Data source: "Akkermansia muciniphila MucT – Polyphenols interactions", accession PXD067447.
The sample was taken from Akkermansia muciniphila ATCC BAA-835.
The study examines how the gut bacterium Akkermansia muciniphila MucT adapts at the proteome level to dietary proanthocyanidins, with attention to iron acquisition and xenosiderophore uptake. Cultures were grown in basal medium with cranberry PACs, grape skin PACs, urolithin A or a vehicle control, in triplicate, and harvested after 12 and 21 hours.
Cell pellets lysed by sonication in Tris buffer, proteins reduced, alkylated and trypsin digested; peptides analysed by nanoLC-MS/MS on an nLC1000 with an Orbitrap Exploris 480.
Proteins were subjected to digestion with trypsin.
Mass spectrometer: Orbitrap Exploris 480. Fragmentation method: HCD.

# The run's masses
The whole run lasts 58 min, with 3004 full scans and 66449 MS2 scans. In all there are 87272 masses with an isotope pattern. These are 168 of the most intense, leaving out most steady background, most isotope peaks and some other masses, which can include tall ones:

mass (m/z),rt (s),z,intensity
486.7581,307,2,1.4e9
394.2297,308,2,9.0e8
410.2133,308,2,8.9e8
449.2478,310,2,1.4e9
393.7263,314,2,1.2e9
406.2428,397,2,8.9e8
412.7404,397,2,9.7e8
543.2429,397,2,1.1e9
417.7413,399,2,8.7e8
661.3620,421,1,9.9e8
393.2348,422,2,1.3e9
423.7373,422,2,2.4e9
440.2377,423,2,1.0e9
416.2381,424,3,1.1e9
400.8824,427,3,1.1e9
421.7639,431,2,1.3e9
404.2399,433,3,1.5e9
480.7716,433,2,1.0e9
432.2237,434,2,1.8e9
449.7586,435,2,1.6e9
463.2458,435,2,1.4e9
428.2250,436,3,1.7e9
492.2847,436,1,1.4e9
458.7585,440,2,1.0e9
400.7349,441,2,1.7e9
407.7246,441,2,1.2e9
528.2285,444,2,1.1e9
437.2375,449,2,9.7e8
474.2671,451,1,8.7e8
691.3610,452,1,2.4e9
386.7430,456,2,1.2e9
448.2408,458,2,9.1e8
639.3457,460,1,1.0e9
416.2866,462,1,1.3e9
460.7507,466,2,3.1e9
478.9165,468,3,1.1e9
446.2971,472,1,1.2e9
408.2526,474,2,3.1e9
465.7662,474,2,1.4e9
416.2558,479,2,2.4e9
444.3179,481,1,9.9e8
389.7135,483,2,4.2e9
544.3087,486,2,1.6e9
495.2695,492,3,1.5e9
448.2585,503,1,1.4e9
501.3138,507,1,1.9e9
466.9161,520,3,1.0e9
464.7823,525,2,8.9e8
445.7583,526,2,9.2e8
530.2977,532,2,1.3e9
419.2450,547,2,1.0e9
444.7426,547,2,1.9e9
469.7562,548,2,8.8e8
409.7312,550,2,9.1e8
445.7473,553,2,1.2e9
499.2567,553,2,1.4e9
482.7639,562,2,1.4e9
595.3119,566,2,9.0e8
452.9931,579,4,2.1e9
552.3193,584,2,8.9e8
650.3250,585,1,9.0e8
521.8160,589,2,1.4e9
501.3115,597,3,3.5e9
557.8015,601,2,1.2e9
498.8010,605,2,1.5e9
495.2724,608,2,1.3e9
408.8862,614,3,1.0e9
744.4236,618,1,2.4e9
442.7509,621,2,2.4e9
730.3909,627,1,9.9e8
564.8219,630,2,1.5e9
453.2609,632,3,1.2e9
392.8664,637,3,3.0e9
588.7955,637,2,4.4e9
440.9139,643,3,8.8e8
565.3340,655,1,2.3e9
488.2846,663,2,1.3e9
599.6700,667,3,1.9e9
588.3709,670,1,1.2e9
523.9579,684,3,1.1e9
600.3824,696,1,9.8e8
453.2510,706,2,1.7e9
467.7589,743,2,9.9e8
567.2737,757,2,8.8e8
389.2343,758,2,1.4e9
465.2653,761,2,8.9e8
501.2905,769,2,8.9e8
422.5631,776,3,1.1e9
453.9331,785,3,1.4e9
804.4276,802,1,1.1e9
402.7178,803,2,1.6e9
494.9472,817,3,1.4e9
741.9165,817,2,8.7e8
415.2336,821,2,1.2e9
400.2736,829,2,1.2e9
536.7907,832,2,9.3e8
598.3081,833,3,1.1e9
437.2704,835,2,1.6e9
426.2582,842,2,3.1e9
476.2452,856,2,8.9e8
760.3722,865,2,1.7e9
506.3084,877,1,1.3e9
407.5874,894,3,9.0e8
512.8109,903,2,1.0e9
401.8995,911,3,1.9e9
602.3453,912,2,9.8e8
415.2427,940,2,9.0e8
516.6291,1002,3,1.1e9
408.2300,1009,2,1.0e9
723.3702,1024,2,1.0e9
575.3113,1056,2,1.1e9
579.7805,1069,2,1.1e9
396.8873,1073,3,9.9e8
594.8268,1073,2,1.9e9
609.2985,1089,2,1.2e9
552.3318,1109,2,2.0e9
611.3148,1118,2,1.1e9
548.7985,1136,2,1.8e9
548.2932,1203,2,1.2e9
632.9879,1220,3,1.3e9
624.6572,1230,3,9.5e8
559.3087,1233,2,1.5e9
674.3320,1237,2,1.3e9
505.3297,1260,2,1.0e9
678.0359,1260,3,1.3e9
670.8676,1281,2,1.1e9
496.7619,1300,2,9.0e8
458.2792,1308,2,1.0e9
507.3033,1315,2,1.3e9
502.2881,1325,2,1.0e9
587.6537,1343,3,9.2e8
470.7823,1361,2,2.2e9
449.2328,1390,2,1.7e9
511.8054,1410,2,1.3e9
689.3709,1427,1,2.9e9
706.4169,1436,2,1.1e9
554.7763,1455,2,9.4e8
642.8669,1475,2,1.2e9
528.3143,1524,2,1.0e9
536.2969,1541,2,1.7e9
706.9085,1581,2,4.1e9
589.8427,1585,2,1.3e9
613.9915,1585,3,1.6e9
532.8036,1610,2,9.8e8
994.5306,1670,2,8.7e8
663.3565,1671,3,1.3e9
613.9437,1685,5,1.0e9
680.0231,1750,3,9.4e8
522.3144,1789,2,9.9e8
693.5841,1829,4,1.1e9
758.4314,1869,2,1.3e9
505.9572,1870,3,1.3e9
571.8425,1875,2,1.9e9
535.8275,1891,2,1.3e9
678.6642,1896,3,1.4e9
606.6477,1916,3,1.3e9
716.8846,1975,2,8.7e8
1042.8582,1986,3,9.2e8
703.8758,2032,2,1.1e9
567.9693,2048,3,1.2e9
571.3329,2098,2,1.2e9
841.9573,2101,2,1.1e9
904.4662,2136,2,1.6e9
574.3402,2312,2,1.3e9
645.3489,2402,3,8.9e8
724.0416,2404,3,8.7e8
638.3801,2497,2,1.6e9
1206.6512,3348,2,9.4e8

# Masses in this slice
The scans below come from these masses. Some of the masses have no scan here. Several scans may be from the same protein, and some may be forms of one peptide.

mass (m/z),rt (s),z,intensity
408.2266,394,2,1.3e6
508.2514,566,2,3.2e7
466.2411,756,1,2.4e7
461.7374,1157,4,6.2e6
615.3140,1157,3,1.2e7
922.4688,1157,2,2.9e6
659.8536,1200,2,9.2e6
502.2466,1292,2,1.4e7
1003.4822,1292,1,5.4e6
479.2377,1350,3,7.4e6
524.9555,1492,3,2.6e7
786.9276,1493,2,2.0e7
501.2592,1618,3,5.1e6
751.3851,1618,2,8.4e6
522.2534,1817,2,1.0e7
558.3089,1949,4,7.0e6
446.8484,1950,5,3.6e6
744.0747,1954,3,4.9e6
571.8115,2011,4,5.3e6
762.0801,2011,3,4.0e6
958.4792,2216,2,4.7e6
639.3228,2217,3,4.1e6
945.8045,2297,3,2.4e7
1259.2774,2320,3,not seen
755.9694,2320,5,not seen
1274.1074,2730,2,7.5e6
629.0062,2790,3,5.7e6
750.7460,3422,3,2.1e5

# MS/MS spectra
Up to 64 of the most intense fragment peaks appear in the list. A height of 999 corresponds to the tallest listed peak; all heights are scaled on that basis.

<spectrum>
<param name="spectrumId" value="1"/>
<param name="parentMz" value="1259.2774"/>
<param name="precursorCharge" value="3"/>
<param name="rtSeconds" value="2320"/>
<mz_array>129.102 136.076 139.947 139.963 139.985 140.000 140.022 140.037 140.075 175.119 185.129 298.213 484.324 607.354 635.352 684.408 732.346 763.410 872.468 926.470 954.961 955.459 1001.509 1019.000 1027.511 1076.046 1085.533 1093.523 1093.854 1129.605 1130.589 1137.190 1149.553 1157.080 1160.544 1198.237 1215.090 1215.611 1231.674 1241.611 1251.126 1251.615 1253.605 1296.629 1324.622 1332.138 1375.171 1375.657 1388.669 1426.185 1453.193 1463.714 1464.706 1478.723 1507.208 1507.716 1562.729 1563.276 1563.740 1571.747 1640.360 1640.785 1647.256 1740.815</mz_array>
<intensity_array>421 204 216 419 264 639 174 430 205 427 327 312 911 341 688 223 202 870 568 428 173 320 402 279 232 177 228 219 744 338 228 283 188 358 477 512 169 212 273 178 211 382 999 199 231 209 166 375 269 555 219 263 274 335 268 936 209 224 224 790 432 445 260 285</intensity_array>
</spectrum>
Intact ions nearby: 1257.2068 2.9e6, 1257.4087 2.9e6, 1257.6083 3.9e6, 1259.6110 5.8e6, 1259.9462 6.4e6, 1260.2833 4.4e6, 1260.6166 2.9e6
Peak assignments:
175.119	y1
484.324	y4
684.408	y6
872.468	y8
1001.509	y9
1129.605	y10
1478.723	y13
954.961	y17++
1019.000	y18++
1157.080	y20++
1375.171	y24++
1507.208	y26++
185.129	b2
298.213	b3
635.352	b6
763.410	b7
926.470	b8
1027.511	b9
732.346	b13++
1149.553	b20++
1241.611	y11-NH3
1562.729	y27-NH3++
607.354	a6
1253.605	precursor-NH3+++
136.076	imm(Y)
955.459	y17++ isotope
1507.716	y26++ isotope
Top hit: ALLAEHQYTSAYDYLKTAEEGYEKEGMAEPLVR
Probability correct: 99%

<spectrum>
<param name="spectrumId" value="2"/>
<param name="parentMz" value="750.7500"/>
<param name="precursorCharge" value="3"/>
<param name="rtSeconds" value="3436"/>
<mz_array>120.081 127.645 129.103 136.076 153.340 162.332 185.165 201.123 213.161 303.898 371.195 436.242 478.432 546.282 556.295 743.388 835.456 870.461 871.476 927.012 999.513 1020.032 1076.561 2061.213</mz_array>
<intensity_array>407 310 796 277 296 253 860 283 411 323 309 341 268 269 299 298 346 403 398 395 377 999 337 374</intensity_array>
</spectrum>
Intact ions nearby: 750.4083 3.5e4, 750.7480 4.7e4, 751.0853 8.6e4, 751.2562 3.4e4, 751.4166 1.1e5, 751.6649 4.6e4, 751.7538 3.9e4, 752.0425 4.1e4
Peak assignments: no ion series assigned
Top hit: not identified

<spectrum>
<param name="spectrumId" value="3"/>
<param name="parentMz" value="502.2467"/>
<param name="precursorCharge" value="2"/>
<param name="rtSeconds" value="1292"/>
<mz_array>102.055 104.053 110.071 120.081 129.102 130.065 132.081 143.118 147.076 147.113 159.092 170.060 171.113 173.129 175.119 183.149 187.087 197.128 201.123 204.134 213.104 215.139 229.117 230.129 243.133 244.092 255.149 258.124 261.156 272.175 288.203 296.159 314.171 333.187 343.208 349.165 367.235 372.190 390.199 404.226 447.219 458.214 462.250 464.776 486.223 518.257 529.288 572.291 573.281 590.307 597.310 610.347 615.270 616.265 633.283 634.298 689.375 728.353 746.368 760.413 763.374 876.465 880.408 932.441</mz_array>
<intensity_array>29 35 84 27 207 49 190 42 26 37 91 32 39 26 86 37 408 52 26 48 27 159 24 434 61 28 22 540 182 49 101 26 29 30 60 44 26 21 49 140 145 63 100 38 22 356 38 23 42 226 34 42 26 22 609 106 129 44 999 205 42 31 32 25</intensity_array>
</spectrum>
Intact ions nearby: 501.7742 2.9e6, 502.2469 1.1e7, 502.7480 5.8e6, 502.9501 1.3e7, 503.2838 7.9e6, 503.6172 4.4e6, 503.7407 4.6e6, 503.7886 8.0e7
Peak assignments:
147.113	y1
204.134	y2
261.156	y3
390.199	y4
447.219	y5
518.257	y6
633.283	y7
746.368	y8
932.441	y9
258.124	b2
129.102	y1-H2O
372.190	y4-H2O
615.270	y7-H2O
728.353	y8-H2O
458.214	y9-NH3++
230.129	a2
201.123	int LD-CO
229.117	int LD
244.092	int DAG
102.055	imm(E)
159.092	imm(W)
Top hit: AWLDAGEGGK
Probability correct: 99%
Probably co-isolated: SSLKSKLEMVAASR (3+, m/z 502.95): y1 175.119, y3 333.187, y4 404.226, y7 763.374, y8 876.465

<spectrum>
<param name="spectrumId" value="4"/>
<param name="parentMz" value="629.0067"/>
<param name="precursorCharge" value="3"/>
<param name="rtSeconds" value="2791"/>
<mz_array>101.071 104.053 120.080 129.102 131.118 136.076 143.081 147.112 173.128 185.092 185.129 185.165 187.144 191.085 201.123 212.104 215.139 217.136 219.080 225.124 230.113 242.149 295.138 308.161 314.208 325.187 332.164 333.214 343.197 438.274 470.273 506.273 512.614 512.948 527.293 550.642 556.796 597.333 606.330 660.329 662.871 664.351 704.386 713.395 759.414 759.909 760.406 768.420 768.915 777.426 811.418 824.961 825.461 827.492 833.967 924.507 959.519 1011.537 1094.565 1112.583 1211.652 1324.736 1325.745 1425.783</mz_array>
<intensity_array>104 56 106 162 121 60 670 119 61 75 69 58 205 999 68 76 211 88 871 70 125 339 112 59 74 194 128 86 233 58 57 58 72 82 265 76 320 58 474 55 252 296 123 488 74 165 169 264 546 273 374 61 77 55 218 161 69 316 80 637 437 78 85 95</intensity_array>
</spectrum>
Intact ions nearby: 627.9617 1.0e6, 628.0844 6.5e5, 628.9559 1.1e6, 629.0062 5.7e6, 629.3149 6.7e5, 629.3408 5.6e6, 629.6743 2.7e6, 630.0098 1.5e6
Peak assignments:
147.112	y1
333.214	y3
470.273	y4
527.293	y5
664.351	y6
811.418	y7
924.507	y8
1011.537	y9
506.273	y9++
1112.583	y10
556.796	y10++
1211.652	y11
606.330	y11++
1324.736	y12
662.871	y12++
1425.783	y13
713.395	y13++
777.426	y14++
833.967	y15++
219.080	b2
332.164	b3
129.102	y1-H2O
1094.565	y10-H2O
704.386	y13-H2O++
768.420	y14-H2O++
768.915	y14-NH3++
824.961	y15-H2O++
825.461	y15-NH3++
191.085	a2
173.128	int VT-CO
187.144	int TI-CO
201.123	int VT
212.104	int QT-H2O
215.139	int TI
230.113	int QT
242.149	int IQ
314.208	int TIV
325.187	int IQT-H2O
343.197	int IQT
101.071	imm(Q)
104.053	imm(M)
120.080	imm(F)
1325.745	y12 isotope
Top hit: SMIQTIVTSLFHGHSVK
Probability correct: 99%

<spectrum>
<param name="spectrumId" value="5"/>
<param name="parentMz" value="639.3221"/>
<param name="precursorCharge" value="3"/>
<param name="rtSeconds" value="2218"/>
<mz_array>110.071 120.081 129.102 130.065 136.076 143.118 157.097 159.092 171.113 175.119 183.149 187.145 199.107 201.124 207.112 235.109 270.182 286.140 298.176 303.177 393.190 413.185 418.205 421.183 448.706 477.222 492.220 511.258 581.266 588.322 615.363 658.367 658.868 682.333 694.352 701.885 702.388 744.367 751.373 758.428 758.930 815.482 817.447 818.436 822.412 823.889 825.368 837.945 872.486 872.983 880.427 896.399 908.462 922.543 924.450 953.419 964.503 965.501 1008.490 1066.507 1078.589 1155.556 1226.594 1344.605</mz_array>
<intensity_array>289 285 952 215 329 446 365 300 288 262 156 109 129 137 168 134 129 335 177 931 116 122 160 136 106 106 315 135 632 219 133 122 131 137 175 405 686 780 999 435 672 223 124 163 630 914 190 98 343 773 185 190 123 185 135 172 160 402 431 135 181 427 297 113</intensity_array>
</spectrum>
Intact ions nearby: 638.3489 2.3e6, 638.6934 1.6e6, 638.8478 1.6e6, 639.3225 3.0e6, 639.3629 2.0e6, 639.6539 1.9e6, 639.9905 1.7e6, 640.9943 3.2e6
Peak assignments:
175.119	y1
303.177	y2
418.205	y3
581.266	y4
694.352	y5
751.373	y6
822.412	y7
1008.490	y8
1155.556	y9
1226.594	y10
682.333	y11++
823.889	y14++
880.427	y15++
157.097	b2
270.182	b3
908.462	b9
129.102	a2
143.118	int GL-CO
171.113	int GL
421.183	int PADH
492.220	int PADHA
110.071	imm(H)
120.081	imm(F)
136.076	imm(Y)
159.092	imm(W)
Top hit: GVLPADHAFWAGLYDQR
Probability correct: 99%

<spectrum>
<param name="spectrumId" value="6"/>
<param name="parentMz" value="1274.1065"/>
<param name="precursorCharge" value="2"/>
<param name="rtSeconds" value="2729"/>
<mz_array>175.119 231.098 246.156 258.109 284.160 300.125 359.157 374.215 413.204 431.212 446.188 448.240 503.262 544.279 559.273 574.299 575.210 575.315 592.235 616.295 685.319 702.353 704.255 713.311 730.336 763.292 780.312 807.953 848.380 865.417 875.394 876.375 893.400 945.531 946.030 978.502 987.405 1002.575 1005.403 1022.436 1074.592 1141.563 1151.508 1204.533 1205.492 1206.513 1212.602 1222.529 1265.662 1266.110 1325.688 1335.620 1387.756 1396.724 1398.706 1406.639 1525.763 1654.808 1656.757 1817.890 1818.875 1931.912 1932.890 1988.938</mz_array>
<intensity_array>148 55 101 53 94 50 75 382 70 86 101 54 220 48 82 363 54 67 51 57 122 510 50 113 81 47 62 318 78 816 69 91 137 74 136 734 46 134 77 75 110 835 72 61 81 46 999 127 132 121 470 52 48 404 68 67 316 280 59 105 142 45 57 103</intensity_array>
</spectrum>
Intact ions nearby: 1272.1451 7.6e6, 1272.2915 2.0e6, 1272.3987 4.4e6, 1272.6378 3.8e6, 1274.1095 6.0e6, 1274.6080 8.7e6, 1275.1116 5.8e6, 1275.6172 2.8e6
Peak assignments:
175.119	y1
246.156	y2
374.215	y4
503.262	y5
574.299	y6
702.353	y7
865.417	y8
978.502	y9
1141.563	y10
1212.602	y11
1325.688	y12
1396.724	y13
1525.763	y14
1654.808	y15
1931.912	y17
1988.938	y18
431.212	b4
559.273	b5
616.295	b6
730.336	b7
893.400	b8
1022.436	b9
1222.529	b11
1406.639	b13
284.160	b3-H2O
413.204	b4-H2O
713.311	b7-NH3
875.394	b8-H2O
876.375	b8-NH3
1205.492	b11-NH3
231.098	int TE
258.109	int EQ
359.157	int TEQ
446.188	int STEQ
Top hit: ISTEQGNYEEALAYLYQAEGAAR
Probability correct: 99%

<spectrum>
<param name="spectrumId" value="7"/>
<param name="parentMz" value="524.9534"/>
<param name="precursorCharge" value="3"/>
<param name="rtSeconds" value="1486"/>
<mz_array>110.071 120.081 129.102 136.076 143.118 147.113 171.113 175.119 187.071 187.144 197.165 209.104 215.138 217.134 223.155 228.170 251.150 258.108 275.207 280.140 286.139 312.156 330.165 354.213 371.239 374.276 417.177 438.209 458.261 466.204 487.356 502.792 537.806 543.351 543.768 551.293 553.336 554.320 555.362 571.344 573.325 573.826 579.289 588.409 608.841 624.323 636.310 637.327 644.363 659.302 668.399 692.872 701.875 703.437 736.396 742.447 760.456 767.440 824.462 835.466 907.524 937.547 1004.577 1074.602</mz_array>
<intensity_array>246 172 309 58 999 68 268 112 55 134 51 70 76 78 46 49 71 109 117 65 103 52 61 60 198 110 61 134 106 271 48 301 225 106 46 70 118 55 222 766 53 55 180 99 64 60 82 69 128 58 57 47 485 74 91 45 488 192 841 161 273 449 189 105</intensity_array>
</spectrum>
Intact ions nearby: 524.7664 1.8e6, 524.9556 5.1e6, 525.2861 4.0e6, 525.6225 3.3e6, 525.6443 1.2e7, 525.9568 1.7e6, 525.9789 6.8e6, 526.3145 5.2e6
Peak assignments:
175.119	y1
371.239	y3
555.362	y5
767.440	y7
824.462	y8
937.547	y9
1074.602	y10
537.806	y10++
573.325	y11++
608.841	y12++
644.363	y13++
701.875	y14++
171.113	b2
286.139	b3
636.310	b7
354.213	y3-NH3
692.872	y14-H2O++
143.118	a2
187.071	int DA
209.104	int AH
223.155	int HL-CO
251.150	int HL
258.108	int DAA
280.140	int AAH
110.071	imm(H)
573.826	y11++ isotope
Top hit: AVDAAAHLGPDALPVR
Probability correct: 99%
Probably co-isolated: KIESLPFGDTIVKK (3+, m/z 525.64): y1 147.113, y2 275.207, y3 374.276, b4 458.261, y4 487.356, b5 571.344, y5 588.409, b6 668.399, y6 703.437, y7 760.456, y8 907.524, y9 1004.577

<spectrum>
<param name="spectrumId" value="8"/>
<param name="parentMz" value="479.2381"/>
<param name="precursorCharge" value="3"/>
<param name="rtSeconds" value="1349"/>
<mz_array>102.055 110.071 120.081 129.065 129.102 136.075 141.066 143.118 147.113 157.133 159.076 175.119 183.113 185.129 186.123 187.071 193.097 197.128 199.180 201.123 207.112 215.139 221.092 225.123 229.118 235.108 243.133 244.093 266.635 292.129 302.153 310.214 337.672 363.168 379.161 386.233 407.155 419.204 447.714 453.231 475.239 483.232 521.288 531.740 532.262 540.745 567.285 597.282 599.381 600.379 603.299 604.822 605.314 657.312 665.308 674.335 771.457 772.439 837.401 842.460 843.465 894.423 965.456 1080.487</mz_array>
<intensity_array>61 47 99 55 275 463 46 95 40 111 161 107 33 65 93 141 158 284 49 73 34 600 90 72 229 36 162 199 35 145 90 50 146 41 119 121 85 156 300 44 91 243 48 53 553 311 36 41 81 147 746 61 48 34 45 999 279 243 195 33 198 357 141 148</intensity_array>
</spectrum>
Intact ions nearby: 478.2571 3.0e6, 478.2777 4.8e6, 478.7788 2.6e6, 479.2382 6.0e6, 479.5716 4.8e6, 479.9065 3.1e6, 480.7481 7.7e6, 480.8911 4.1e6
Peak assignments:
175.119	y1
475.239	y3
532.262	y4
266.635	y4++
603.299	y5
302.153	y5++
674.335	y6
337.672	y6++
837.401	y7
419.204	y7++
894.423	y8
447.714	y8++
965.456	y9
483.232	y9++
1080.487	y10
540.745	y10++
597.282	y11++
243.133	b2
657.312	y6-NH3
531.740	y10-H2O++
225.123	b2-H2O
453.231	b4-H2O
102.055	a1
215.139	a2
129.065	int AG
159.076	int DA-CO
187.071	int DA
193.097	int GY-CO
201.123	int ID-CO
207.112	int YA-CO
221.092	int GY
229.118	int ID
235.108	int YA
244.093	int DAG
292.129	int AGY
363.168	int AGYA
407.155	int DAGY
110.071	imm(H)
136.075	imm(Y)
Top hit: ELIDAGYAAGHYR
Probability correct: 99%

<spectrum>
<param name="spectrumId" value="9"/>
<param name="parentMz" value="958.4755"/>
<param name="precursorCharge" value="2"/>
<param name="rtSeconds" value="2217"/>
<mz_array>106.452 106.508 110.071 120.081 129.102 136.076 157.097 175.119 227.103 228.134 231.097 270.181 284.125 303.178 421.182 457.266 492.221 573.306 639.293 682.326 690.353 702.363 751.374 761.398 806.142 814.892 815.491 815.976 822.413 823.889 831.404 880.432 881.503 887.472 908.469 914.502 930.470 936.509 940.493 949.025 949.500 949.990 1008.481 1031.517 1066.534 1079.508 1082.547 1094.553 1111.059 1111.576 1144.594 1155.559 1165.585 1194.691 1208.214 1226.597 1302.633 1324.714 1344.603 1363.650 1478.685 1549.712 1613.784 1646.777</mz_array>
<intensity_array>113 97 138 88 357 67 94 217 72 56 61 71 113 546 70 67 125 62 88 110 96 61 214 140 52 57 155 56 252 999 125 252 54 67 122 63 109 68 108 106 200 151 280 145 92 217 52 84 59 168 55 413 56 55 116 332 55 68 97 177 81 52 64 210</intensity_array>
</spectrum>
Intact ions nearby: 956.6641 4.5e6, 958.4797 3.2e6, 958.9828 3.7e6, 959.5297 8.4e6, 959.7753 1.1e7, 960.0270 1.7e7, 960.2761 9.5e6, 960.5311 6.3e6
Same neutral mass as scan 5, at another charge and at about the same time. Recurring here: that scan's y6, y7, y8, y9, y10, y11++, y14++ and y15++.
Peak assignments:
175.119	y1
303.178	y2
751.374	y6
822.413	y7
1008.481	y8
1155.559	y9
1226.597	y10
1363.650	y11
682.326	y11++
1478.685	y12
1549.712	y13
1646.777	y14
823.889	y14++
880.432	y15++
157.097	b2
270.181	b3
690.353	b7
761.398	b8
908.469	b9
1094.553	b10
1165.585	b11
1613.784	b15
814.892	y14-H2O++
129.102	a2
284.125	int PAD
421.182	int PADH
492.221	int PADHA
639.293	int PADHAF
110.071	imm(H)
120.081	imm(F)
136.076	imm(Y)
Top hit: GVLPADHAFWAGLYDQR
Probability correct: 99%

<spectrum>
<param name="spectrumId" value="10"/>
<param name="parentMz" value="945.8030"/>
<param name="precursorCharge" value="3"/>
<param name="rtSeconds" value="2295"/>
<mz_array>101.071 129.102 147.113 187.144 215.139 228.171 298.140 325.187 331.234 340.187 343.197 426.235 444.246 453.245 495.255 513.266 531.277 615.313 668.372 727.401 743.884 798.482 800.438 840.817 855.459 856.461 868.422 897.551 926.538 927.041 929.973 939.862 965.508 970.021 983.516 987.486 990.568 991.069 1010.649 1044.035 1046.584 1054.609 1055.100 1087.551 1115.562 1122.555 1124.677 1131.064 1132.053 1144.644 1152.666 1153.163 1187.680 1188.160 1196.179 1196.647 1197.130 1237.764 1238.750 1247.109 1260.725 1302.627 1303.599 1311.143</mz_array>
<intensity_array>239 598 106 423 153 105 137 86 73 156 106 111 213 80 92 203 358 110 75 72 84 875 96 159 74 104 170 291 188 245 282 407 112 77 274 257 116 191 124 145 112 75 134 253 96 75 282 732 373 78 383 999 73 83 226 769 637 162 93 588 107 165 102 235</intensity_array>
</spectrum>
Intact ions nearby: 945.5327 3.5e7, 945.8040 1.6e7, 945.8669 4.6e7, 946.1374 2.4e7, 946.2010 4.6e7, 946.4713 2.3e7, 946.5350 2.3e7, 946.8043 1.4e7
Peak assignments:
743.884	y12++
800.438	y13++
929.973	y15++
987.486	y16++
1044.035	y17++
1087.551	y18++
1131.064	y19++
1247.109	y21++
1311.143	y22++
215.139	b2
343.197	b3
444.246	b4
1122.555	y19-NH3++
1302.627	y22-NH3++
325.187	b3-H2O
426.235	b4-H2O
187.144	a2
101.071	imm(Q)
Top hit: TLQTMSSIDQMLNRNEQANMLLQR
Probability correct: 90%
Probably co-isolated: ESVKSPVQGAPLEFQLNLVPVRDALK (3+, m/z 945.53): y1 147.113, y3 331.234, b5 531.277, b7 727.401, y7 798.482, b8 855.459, y8 897.551, b10 983.516, y10 1124.677, y11 1237.764

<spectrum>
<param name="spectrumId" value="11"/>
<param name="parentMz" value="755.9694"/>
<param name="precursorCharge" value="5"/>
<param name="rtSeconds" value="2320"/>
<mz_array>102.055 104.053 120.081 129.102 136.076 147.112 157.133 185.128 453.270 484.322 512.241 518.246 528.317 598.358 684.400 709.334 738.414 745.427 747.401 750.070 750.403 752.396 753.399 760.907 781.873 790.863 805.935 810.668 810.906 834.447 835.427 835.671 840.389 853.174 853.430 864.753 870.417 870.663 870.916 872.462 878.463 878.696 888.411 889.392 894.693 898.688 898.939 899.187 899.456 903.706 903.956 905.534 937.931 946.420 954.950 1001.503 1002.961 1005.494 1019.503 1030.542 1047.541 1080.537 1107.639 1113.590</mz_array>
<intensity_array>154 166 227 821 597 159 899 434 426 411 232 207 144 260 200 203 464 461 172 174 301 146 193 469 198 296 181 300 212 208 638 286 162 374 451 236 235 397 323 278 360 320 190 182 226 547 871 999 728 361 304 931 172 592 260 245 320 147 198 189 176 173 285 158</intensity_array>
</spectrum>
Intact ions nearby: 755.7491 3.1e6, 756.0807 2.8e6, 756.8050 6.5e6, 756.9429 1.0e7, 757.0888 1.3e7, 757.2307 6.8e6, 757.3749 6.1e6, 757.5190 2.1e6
The same neutral mass as scan 1, at another charge and at about the same time. Recurring here: scan 1's b2, y4, y6, y8, y9 and y17++.
Peak assignments:
484.322	y4
684.400	y6
872.462	y8
1001.503	y9
954.950	y17++
185.128	b2
870.417	b15++
157.133	a2
102.055	imm(E)
104.053	imm(M)
136.076	imm(Y)
870.916	b15++ isotope
Top hit: ALLAEHQYTSAYDYLKTAEEGYEKEGMAEPLVR
Probability correct: 60%

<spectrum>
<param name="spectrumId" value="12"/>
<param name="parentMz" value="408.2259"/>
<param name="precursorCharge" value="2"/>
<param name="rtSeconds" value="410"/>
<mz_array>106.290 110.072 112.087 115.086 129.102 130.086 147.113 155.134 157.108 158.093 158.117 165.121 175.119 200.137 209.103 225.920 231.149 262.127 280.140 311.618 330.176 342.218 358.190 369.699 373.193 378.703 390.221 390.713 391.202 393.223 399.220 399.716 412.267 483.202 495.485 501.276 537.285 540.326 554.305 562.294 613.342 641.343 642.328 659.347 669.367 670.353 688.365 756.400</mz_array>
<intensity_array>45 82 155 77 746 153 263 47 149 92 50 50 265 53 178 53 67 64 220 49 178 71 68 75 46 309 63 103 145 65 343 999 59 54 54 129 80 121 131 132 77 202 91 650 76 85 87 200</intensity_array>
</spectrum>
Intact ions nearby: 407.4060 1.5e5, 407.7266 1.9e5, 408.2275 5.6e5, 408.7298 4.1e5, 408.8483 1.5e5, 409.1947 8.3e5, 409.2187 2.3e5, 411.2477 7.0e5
Peak assignments:
175.119	y1
562.294	y5
659.347	y6
330.176	y6++
554.305	b5
641.343	b6
157.108	y1-H2O
158.093	y1-NH3
642.328	y6-NH3
613.342	a6
399.220	precursor-H2O++
399.716	precursor-NH3++
112.087	imm(R-NH3)
Top hit: RPSVNSR
Probability correct: 90%

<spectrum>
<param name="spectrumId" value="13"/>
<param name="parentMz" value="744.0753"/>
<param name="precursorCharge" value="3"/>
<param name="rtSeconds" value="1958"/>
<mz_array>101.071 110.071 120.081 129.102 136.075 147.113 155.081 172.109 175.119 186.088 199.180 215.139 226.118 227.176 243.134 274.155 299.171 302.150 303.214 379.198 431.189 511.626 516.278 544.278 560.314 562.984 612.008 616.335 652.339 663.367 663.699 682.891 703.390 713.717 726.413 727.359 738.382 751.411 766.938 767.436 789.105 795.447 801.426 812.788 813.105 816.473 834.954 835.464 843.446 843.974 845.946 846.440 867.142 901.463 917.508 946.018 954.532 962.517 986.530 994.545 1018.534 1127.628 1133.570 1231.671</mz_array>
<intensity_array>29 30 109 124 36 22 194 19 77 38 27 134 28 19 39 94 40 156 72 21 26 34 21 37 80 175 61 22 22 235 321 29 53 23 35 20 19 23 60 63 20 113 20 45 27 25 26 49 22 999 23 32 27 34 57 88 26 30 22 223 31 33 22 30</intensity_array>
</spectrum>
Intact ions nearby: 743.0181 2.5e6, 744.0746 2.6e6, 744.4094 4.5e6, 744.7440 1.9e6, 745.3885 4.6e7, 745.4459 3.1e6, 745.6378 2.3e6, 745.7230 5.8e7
Peak assignments:
175.119	y1
303.214	y2
560.314	y5
682.891	y12++
766.938	y14++
795.447	y15++
843.974	y16++
917.508	y17++
946.018	y18++
994.545	y19++
663.367	y19+++
243.134	b2
544.278	b5
835.464	y16-NH3++
379.198	b4-H2O
1018.534	b11-H2O
215.139	a2
516.278	a5
155.081	int PG
199.180	int LI-CO
226.118	int GPA
227.176	int LI
302.150	int PGF
110.071	imm(H)
120.081	imm(F)
663.699	y19+++ isotope
767.436	y14++ isotope
Top hit: ELPGFPGPAGLIHRLDGAEKR
Probability correct: 99%

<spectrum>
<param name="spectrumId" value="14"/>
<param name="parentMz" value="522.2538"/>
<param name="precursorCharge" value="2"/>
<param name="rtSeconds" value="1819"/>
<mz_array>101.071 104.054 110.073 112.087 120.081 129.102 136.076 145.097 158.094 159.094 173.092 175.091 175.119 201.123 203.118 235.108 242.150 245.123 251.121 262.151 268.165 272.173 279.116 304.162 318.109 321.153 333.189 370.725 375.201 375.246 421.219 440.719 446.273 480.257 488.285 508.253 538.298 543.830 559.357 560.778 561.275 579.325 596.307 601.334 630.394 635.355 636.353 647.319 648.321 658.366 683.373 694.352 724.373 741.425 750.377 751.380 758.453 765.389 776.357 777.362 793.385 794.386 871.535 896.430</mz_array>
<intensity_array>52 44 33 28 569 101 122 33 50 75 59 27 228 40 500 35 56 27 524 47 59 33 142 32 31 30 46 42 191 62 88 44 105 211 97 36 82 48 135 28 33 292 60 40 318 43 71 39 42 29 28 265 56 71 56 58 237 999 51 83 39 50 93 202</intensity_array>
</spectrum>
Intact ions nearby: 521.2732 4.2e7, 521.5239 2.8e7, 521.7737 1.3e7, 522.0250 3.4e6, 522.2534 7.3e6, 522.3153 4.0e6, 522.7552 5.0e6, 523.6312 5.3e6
Peak assignments:
175.119	y1
262.151	y2
333.189	y3
480.257	y4
579.325	y5
694.352	y6
765.389	y7
896.430	y8
279.116	b2
158.094	y1-NH3
245.123	y2-NH3
251.121	a2
104.054	imm(M)
112.087	imm(R-NH3)
120.081	imm(F)
Top hit: FMADVFASR
Probability correct: 99%
Probably co-isolated: RYTPEEKQSVLDFIAER (4+, m/z 521.02): y2 304.162, y3 375.201, b3 421.219, y4 488.285, y5 635.355, b5 647.319, y6 750.377, b6 776.357

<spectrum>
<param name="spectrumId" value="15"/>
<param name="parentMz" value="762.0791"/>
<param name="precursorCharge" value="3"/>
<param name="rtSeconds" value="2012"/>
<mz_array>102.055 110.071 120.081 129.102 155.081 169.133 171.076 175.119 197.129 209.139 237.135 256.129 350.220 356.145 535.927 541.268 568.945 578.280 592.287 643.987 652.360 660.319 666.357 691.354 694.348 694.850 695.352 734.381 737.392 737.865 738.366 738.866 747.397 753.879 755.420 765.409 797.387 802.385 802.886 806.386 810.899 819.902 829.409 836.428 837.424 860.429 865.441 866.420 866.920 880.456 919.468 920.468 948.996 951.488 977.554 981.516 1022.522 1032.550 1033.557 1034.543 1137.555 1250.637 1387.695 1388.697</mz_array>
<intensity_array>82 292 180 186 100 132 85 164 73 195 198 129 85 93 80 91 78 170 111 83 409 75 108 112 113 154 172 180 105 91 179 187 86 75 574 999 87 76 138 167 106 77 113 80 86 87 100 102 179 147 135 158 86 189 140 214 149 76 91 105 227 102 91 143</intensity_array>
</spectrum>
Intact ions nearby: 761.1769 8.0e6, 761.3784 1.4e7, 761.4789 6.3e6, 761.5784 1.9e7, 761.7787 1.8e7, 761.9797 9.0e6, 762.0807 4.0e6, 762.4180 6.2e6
Peak assignments:
175.119	y1
652.360	y11++
765.409	y13++
755.420	b6
981.516	b8
948.996	y16-NH3++
102.055	imm(E)
Top hit: LAWIRDPELRTETAWGLTR
Probability correct: 60%
Probably co-isolated: HVIVHEDDHVHLGDQLTEGPVSPEEILDVCGKER (5+, m/z 761.18): b2 237.135, b3 350.220, y5 592.287, y6 691.354, y7 806.386, y8 919.468, y9 1032.550, y12 1387.695

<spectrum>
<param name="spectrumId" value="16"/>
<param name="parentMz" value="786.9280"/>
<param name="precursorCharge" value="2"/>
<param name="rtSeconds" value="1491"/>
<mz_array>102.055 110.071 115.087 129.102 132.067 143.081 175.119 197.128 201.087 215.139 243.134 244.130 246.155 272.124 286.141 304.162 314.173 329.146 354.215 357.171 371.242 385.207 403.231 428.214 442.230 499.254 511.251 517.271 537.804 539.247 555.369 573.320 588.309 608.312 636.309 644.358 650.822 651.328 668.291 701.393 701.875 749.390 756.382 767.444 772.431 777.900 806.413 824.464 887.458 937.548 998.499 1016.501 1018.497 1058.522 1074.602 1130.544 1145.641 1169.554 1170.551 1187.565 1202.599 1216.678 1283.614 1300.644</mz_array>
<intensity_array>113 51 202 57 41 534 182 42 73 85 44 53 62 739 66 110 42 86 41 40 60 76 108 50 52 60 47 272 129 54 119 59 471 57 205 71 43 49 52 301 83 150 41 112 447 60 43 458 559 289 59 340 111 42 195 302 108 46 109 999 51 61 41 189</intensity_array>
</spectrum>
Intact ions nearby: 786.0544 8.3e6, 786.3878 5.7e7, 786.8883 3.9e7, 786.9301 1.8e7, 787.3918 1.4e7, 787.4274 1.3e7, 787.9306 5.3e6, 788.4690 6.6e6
Same neutral mass as scan 7, at another charge and at about the same time. Recurring here: scan 7's y7, y8, y9, y10, y10++, y11++, y13++ and y14++.
Peak assignments:
175.119	y1
371.242	y3
555.369	y5
767.444	y7
824.464	y8
937.548	y9
1074.602	y10
537.804	y10++
1145.641	y11
573.320	y11++
1216.678	y12
644.358	y13++
701.875	y14++
286.141	b3
357.171	b4
428.214	b5
499.254	b6
636.309	b7
749.390	b8
806.413	b9
1018.497	b11
1202.599	b13
354.215	y3-NH3
608.312	a7
329.146	int DAAA
110.071	imm(H)
Top hit: AVDAAAHLGPDALPVR
Probability correct: 99%

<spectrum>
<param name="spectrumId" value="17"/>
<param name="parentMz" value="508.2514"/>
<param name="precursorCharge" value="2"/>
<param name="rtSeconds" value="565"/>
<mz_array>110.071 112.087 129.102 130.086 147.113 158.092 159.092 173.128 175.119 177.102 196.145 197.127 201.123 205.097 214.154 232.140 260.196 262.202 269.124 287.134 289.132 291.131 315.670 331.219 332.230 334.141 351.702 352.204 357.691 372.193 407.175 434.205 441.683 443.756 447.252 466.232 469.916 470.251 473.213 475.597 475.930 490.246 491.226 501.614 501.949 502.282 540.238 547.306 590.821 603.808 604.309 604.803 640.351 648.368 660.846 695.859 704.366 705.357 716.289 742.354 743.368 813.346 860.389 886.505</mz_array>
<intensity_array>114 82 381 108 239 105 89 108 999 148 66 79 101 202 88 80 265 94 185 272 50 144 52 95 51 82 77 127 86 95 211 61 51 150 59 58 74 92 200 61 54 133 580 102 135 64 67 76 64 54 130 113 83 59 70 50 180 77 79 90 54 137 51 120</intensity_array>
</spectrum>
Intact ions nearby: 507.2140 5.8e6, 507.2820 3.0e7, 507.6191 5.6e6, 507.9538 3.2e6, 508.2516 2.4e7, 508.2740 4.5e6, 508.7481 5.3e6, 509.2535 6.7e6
Peak assignments: no ion series assigned
Top hit: unknown

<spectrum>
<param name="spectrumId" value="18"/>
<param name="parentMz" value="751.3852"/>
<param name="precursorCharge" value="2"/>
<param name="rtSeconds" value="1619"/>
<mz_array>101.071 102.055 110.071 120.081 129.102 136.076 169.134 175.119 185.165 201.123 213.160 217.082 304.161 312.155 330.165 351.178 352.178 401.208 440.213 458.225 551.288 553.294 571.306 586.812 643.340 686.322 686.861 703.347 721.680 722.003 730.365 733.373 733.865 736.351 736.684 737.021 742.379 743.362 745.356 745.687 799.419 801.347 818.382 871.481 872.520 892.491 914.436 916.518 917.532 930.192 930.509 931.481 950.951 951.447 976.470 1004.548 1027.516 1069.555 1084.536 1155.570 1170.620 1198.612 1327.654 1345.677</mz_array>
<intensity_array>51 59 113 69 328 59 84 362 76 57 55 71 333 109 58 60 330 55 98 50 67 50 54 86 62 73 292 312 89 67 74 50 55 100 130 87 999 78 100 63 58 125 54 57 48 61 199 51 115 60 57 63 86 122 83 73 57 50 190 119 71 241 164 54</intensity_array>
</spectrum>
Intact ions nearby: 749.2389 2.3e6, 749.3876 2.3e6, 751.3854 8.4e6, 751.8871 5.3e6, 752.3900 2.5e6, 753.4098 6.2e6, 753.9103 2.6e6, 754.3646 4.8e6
Peak assignments:
175.119	y1
304.161	y2
703.347	y5
818.382	y6
551.288	y9++
586.812	y10++
643.340	y11++
686.861	y12++
217.082	b2
330.165	b3
401.208	b4
458.225	b5
571.306	b6
799.419	b8
1069.555	b10
1198.612	b11
1327.654	b12
686.322	y5-NH3
801.347	y6-NH3
914.436	y7-NH3
1027.516	y8-NH3
1084.536	y9-NH3
1155.570	y10-NH3
312.155	b3-H2O
440.213	b5-H2O
553.294	b6-H2O
102.055	a1
742.379	precursor-H2O++
201.123	int SL
Top hit: ESLAGILDNREER
Probability correct: 99%

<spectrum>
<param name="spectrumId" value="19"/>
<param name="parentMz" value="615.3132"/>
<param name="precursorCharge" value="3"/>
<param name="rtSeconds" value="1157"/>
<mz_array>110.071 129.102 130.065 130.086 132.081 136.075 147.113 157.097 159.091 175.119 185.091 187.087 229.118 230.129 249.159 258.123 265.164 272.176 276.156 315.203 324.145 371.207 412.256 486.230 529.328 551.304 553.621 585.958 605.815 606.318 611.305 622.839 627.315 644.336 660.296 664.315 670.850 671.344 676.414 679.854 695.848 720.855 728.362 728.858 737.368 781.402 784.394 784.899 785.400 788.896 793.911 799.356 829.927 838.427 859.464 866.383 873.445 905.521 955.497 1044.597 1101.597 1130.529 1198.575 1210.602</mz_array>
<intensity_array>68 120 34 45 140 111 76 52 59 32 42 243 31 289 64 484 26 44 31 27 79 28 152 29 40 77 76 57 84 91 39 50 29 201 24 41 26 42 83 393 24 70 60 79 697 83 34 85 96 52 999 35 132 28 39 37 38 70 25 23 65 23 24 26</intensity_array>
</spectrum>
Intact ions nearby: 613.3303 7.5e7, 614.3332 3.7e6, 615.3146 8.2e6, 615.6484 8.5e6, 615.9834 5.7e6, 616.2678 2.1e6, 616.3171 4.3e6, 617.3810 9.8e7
Relative to scan 3, the neutral mass is about 840.44 Da heavier. The peaks in common include scan 3's b2 and y1. Moved by the same mass: that scan's y3 to 1101.597 (y10 here).
Peak assignments:
147.113	y1
276.156	y2
859.464	y7
1101.597	y10
551.304	y10++
644.336	y12++
679.854	y13++
737.368	y14++
793.911	y15++
258.123	b2
371.207	b3
486.230	b4
784.899	b15++
129.102	y1-H2O
130.086	y1-NH3
670.850	y13-H2O++
671.344	y13-NH3++
728.858	y14-NH3++
785.400	y15-NH3++
230.129	a2
229.118	int LD
159.091	imm(W)
Top hit: AWLDAGEGGKARENLEK
Probability correct: 99%

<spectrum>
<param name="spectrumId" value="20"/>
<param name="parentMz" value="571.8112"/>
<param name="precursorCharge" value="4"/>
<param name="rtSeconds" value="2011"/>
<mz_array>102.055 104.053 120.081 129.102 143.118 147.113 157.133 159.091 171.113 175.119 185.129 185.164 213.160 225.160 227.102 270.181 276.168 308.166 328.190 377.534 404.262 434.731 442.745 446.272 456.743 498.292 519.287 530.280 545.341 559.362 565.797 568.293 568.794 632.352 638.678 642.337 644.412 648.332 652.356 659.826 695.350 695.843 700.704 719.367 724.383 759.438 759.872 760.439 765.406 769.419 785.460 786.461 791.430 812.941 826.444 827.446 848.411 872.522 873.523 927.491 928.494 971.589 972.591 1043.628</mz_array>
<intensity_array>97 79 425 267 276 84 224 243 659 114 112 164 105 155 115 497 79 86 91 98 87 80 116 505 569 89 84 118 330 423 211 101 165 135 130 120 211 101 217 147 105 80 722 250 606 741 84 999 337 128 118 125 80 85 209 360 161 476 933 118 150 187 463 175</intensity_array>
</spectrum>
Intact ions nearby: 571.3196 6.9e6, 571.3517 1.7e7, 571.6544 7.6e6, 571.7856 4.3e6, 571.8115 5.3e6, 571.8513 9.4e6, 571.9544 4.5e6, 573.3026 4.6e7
Peak assignments:
175.119	y1
276.168	y2
446.272	y4
632.352	y5
652.356	y11++
765.406	y13++
638.678	y16+++
700.704	y17+++
724.383	y18+++
185.129	b2
791.430	b13++
308.166	y5-NH3++
157.133	a2
102.055	imm(E)
159.091	imm(W)
Top hit: LAWIRDPELRTETAWGLTR
Probability correct: 99%
Probably co-isolated: VAVIDVVALSR (2+, m/z 571.35): b2 171.113, b3 270.181, b5 498.292, y5 545.341, y6 644.412, y7 759.438, y8 872.522, y9 971.589

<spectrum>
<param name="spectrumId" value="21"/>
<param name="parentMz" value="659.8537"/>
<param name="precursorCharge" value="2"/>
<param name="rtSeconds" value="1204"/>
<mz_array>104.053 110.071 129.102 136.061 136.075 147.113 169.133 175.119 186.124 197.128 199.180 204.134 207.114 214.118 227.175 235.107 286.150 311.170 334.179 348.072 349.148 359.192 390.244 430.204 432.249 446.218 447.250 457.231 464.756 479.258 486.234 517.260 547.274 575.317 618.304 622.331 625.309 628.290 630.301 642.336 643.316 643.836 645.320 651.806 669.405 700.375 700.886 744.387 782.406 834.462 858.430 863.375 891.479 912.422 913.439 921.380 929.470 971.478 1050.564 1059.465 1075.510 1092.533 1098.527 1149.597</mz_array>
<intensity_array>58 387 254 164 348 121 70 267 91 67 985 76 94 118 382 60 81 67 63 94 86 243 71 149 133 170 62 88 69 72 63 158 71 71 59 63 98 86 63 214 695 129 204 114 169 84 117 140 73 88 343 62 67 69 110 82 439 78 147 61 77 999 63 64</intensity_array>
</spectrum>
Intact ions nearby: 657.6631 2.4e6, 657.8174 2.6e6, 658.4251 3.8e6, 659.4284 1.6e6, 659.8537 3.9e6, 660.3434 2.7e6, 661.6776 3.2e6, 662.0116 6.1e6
Peak assignments:
147.113	y1
359.192	y3
517.260	y5
645.320	y6
744.387	y7
858.430	y8
929.470	y9
1092.533	y10
227.175	b2
575.317	b5
129.102	y1-H2O
628.290	y6-NH3
1075.510	y10-NH3
199.180	a2
186.124	int NV-CO
207.114	int YA-CO
214.118	int NV
235.107	int YA
349.148	int YAN
136.075	imm(Y)
Top hit: LIYANVQASPDK
Probability correct: 99%

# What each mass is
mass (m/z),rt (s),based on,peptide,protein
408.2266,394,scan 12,RPSVNSR,Tetratricopeptide TPR_2 repeat protein (B2UMH8)
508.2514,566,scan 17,unlabelled,-
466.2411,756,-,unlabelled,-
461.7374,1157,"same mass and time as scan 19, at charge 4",AWLDAGEGGKARENLEK,Tetratricopeptide TPR_2 repeat protein (B2UMH8)
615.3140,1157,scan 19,AWLDAGEGGKARENLEK,Tetratricopeptide TPR_2 repeat protein (B2UMH8)
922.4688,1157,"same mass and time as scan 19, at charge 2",AWLDAGEGGKARENLEK,Tetratricopeptide TPR_2 repeat protein (B2UMH8)
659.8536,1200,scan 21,LIYANVQASPDK,Lipocalin family protein (B2URB7)
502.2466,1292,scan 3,AWLDAGEGGK,Tetratricopeptide TPR_2 repeat protein (B2UMH8)
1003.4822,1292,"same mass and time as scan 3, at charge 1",AWLDAGEGGK,Tetratricopeptide TPR_2 repeat protein (B2UMH8)
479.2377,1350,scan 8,ELIDAGYAAGHYR,Tetratricopeptide TPR_2 repeat protein (B2UMH8)
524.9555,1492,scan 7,AVDAAAHLGPDALPVR,Tetratricopeptide TPR_2 repeat protein (B2UMH8)
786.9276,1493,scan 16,AVDAAAHLGPDALPVR,Tetratricopeptide TPR_2 repeat protein (B2UMH8)
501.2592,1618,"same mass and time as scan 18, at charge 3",ESLAGILDNREER,Tetratricopeptide TPR_2 repeat protein (B2UMH8)
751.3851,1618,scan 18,ESLAGILDNREER,Tetratricopeptide TPR_2 repeat protein (B2UMH8)
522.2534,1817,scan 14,FMADVFASR,Tetratricopeptide TPR_2 repeat protein (B2UMH8)
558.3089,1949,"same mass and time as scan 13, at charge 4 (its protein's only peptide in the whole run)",ELPGFPGPAGLIHRLDGAEKR,Uncharacterized protein (B2UR06) (rests on one peptide)
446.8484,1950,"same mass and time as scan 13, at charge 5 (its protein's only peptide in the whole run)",ELPGFPGPAGLIHRLDGAEKR,Uncharacterized protein (B2UR06) (rests on one peptide)
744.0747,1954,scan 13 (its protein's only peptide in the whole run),ELPGFPGPAGLIHRLDGAEKR,Uncharacterized protein (B2UR06) (rests on one peptide)
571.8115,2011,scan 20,LAWIRDPELRTETAWGLTR,Tetratricopeptide TPR_2 repeat protein (B2UMH8)
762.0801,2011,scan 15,LAWIRDPELRTETAWGLTR (uncertain),"Tetratricopeptide TPR_2 repeat protein (B2UMH8), if the peptide is right"
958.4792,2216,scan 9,GVLPADHAFWAGLYDQR,Tetratricopeptide TPR_2 repeat protein (B2UMH8)
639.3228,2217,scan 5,GVLPADHAFWAGLYDQR,Tetratricopeptide TPR_2 repeat protein (B2UMH8)
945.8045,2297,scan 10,TLQTMSSIDQMLNRNEQANMLLQR,Tetratricopeptide TPR_2 repeat protein (B2UMH8)
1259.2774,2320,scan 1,ALLAEHQYTSAYDYLKTAEEGYEKEGMAEPLVR,Tetratricopeptide TPR_2 repeat protein (B2UMH8)
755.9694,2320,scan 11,ALLAEHQYTSAYDYLKTAEEGYEKEGMAEPLVR (uncertain),"Tetratricopeptide TPR_2 repeat protein (B2UMH8), if the peptide is right"
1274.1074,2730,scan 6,ISTEQGNYEEALAYLYQAEGAAR,Tetratricopeptide TPR_2 repeat protein (B2UMH8)
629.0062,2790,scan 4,SMIQTIVTSLFHGHSVK,Lipocalin family protein (B2URB7)
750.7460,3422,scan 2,unlabelled,-

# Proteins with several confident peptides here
- Scans 1, 3, 5, 6, 7, 8, 9, 10, 12, 14, 16, 18, 19 and 20: 12 peptides of Tetratricopeptide TPR_2 repeat protein (Amuc_1716, B2UMH8). These scans cover residues 68-108, 125-137, 149-221, 313-352, 393-409 and 545-551 of its 555 residues. Scans 11 and 15 may belong here too.
- Scans 4 and 21: 2 peptides of Lipocalin family protein (Amuc_1177, B2URB7). These scans cover residues 2-18 and 158-169 of its 169 residues.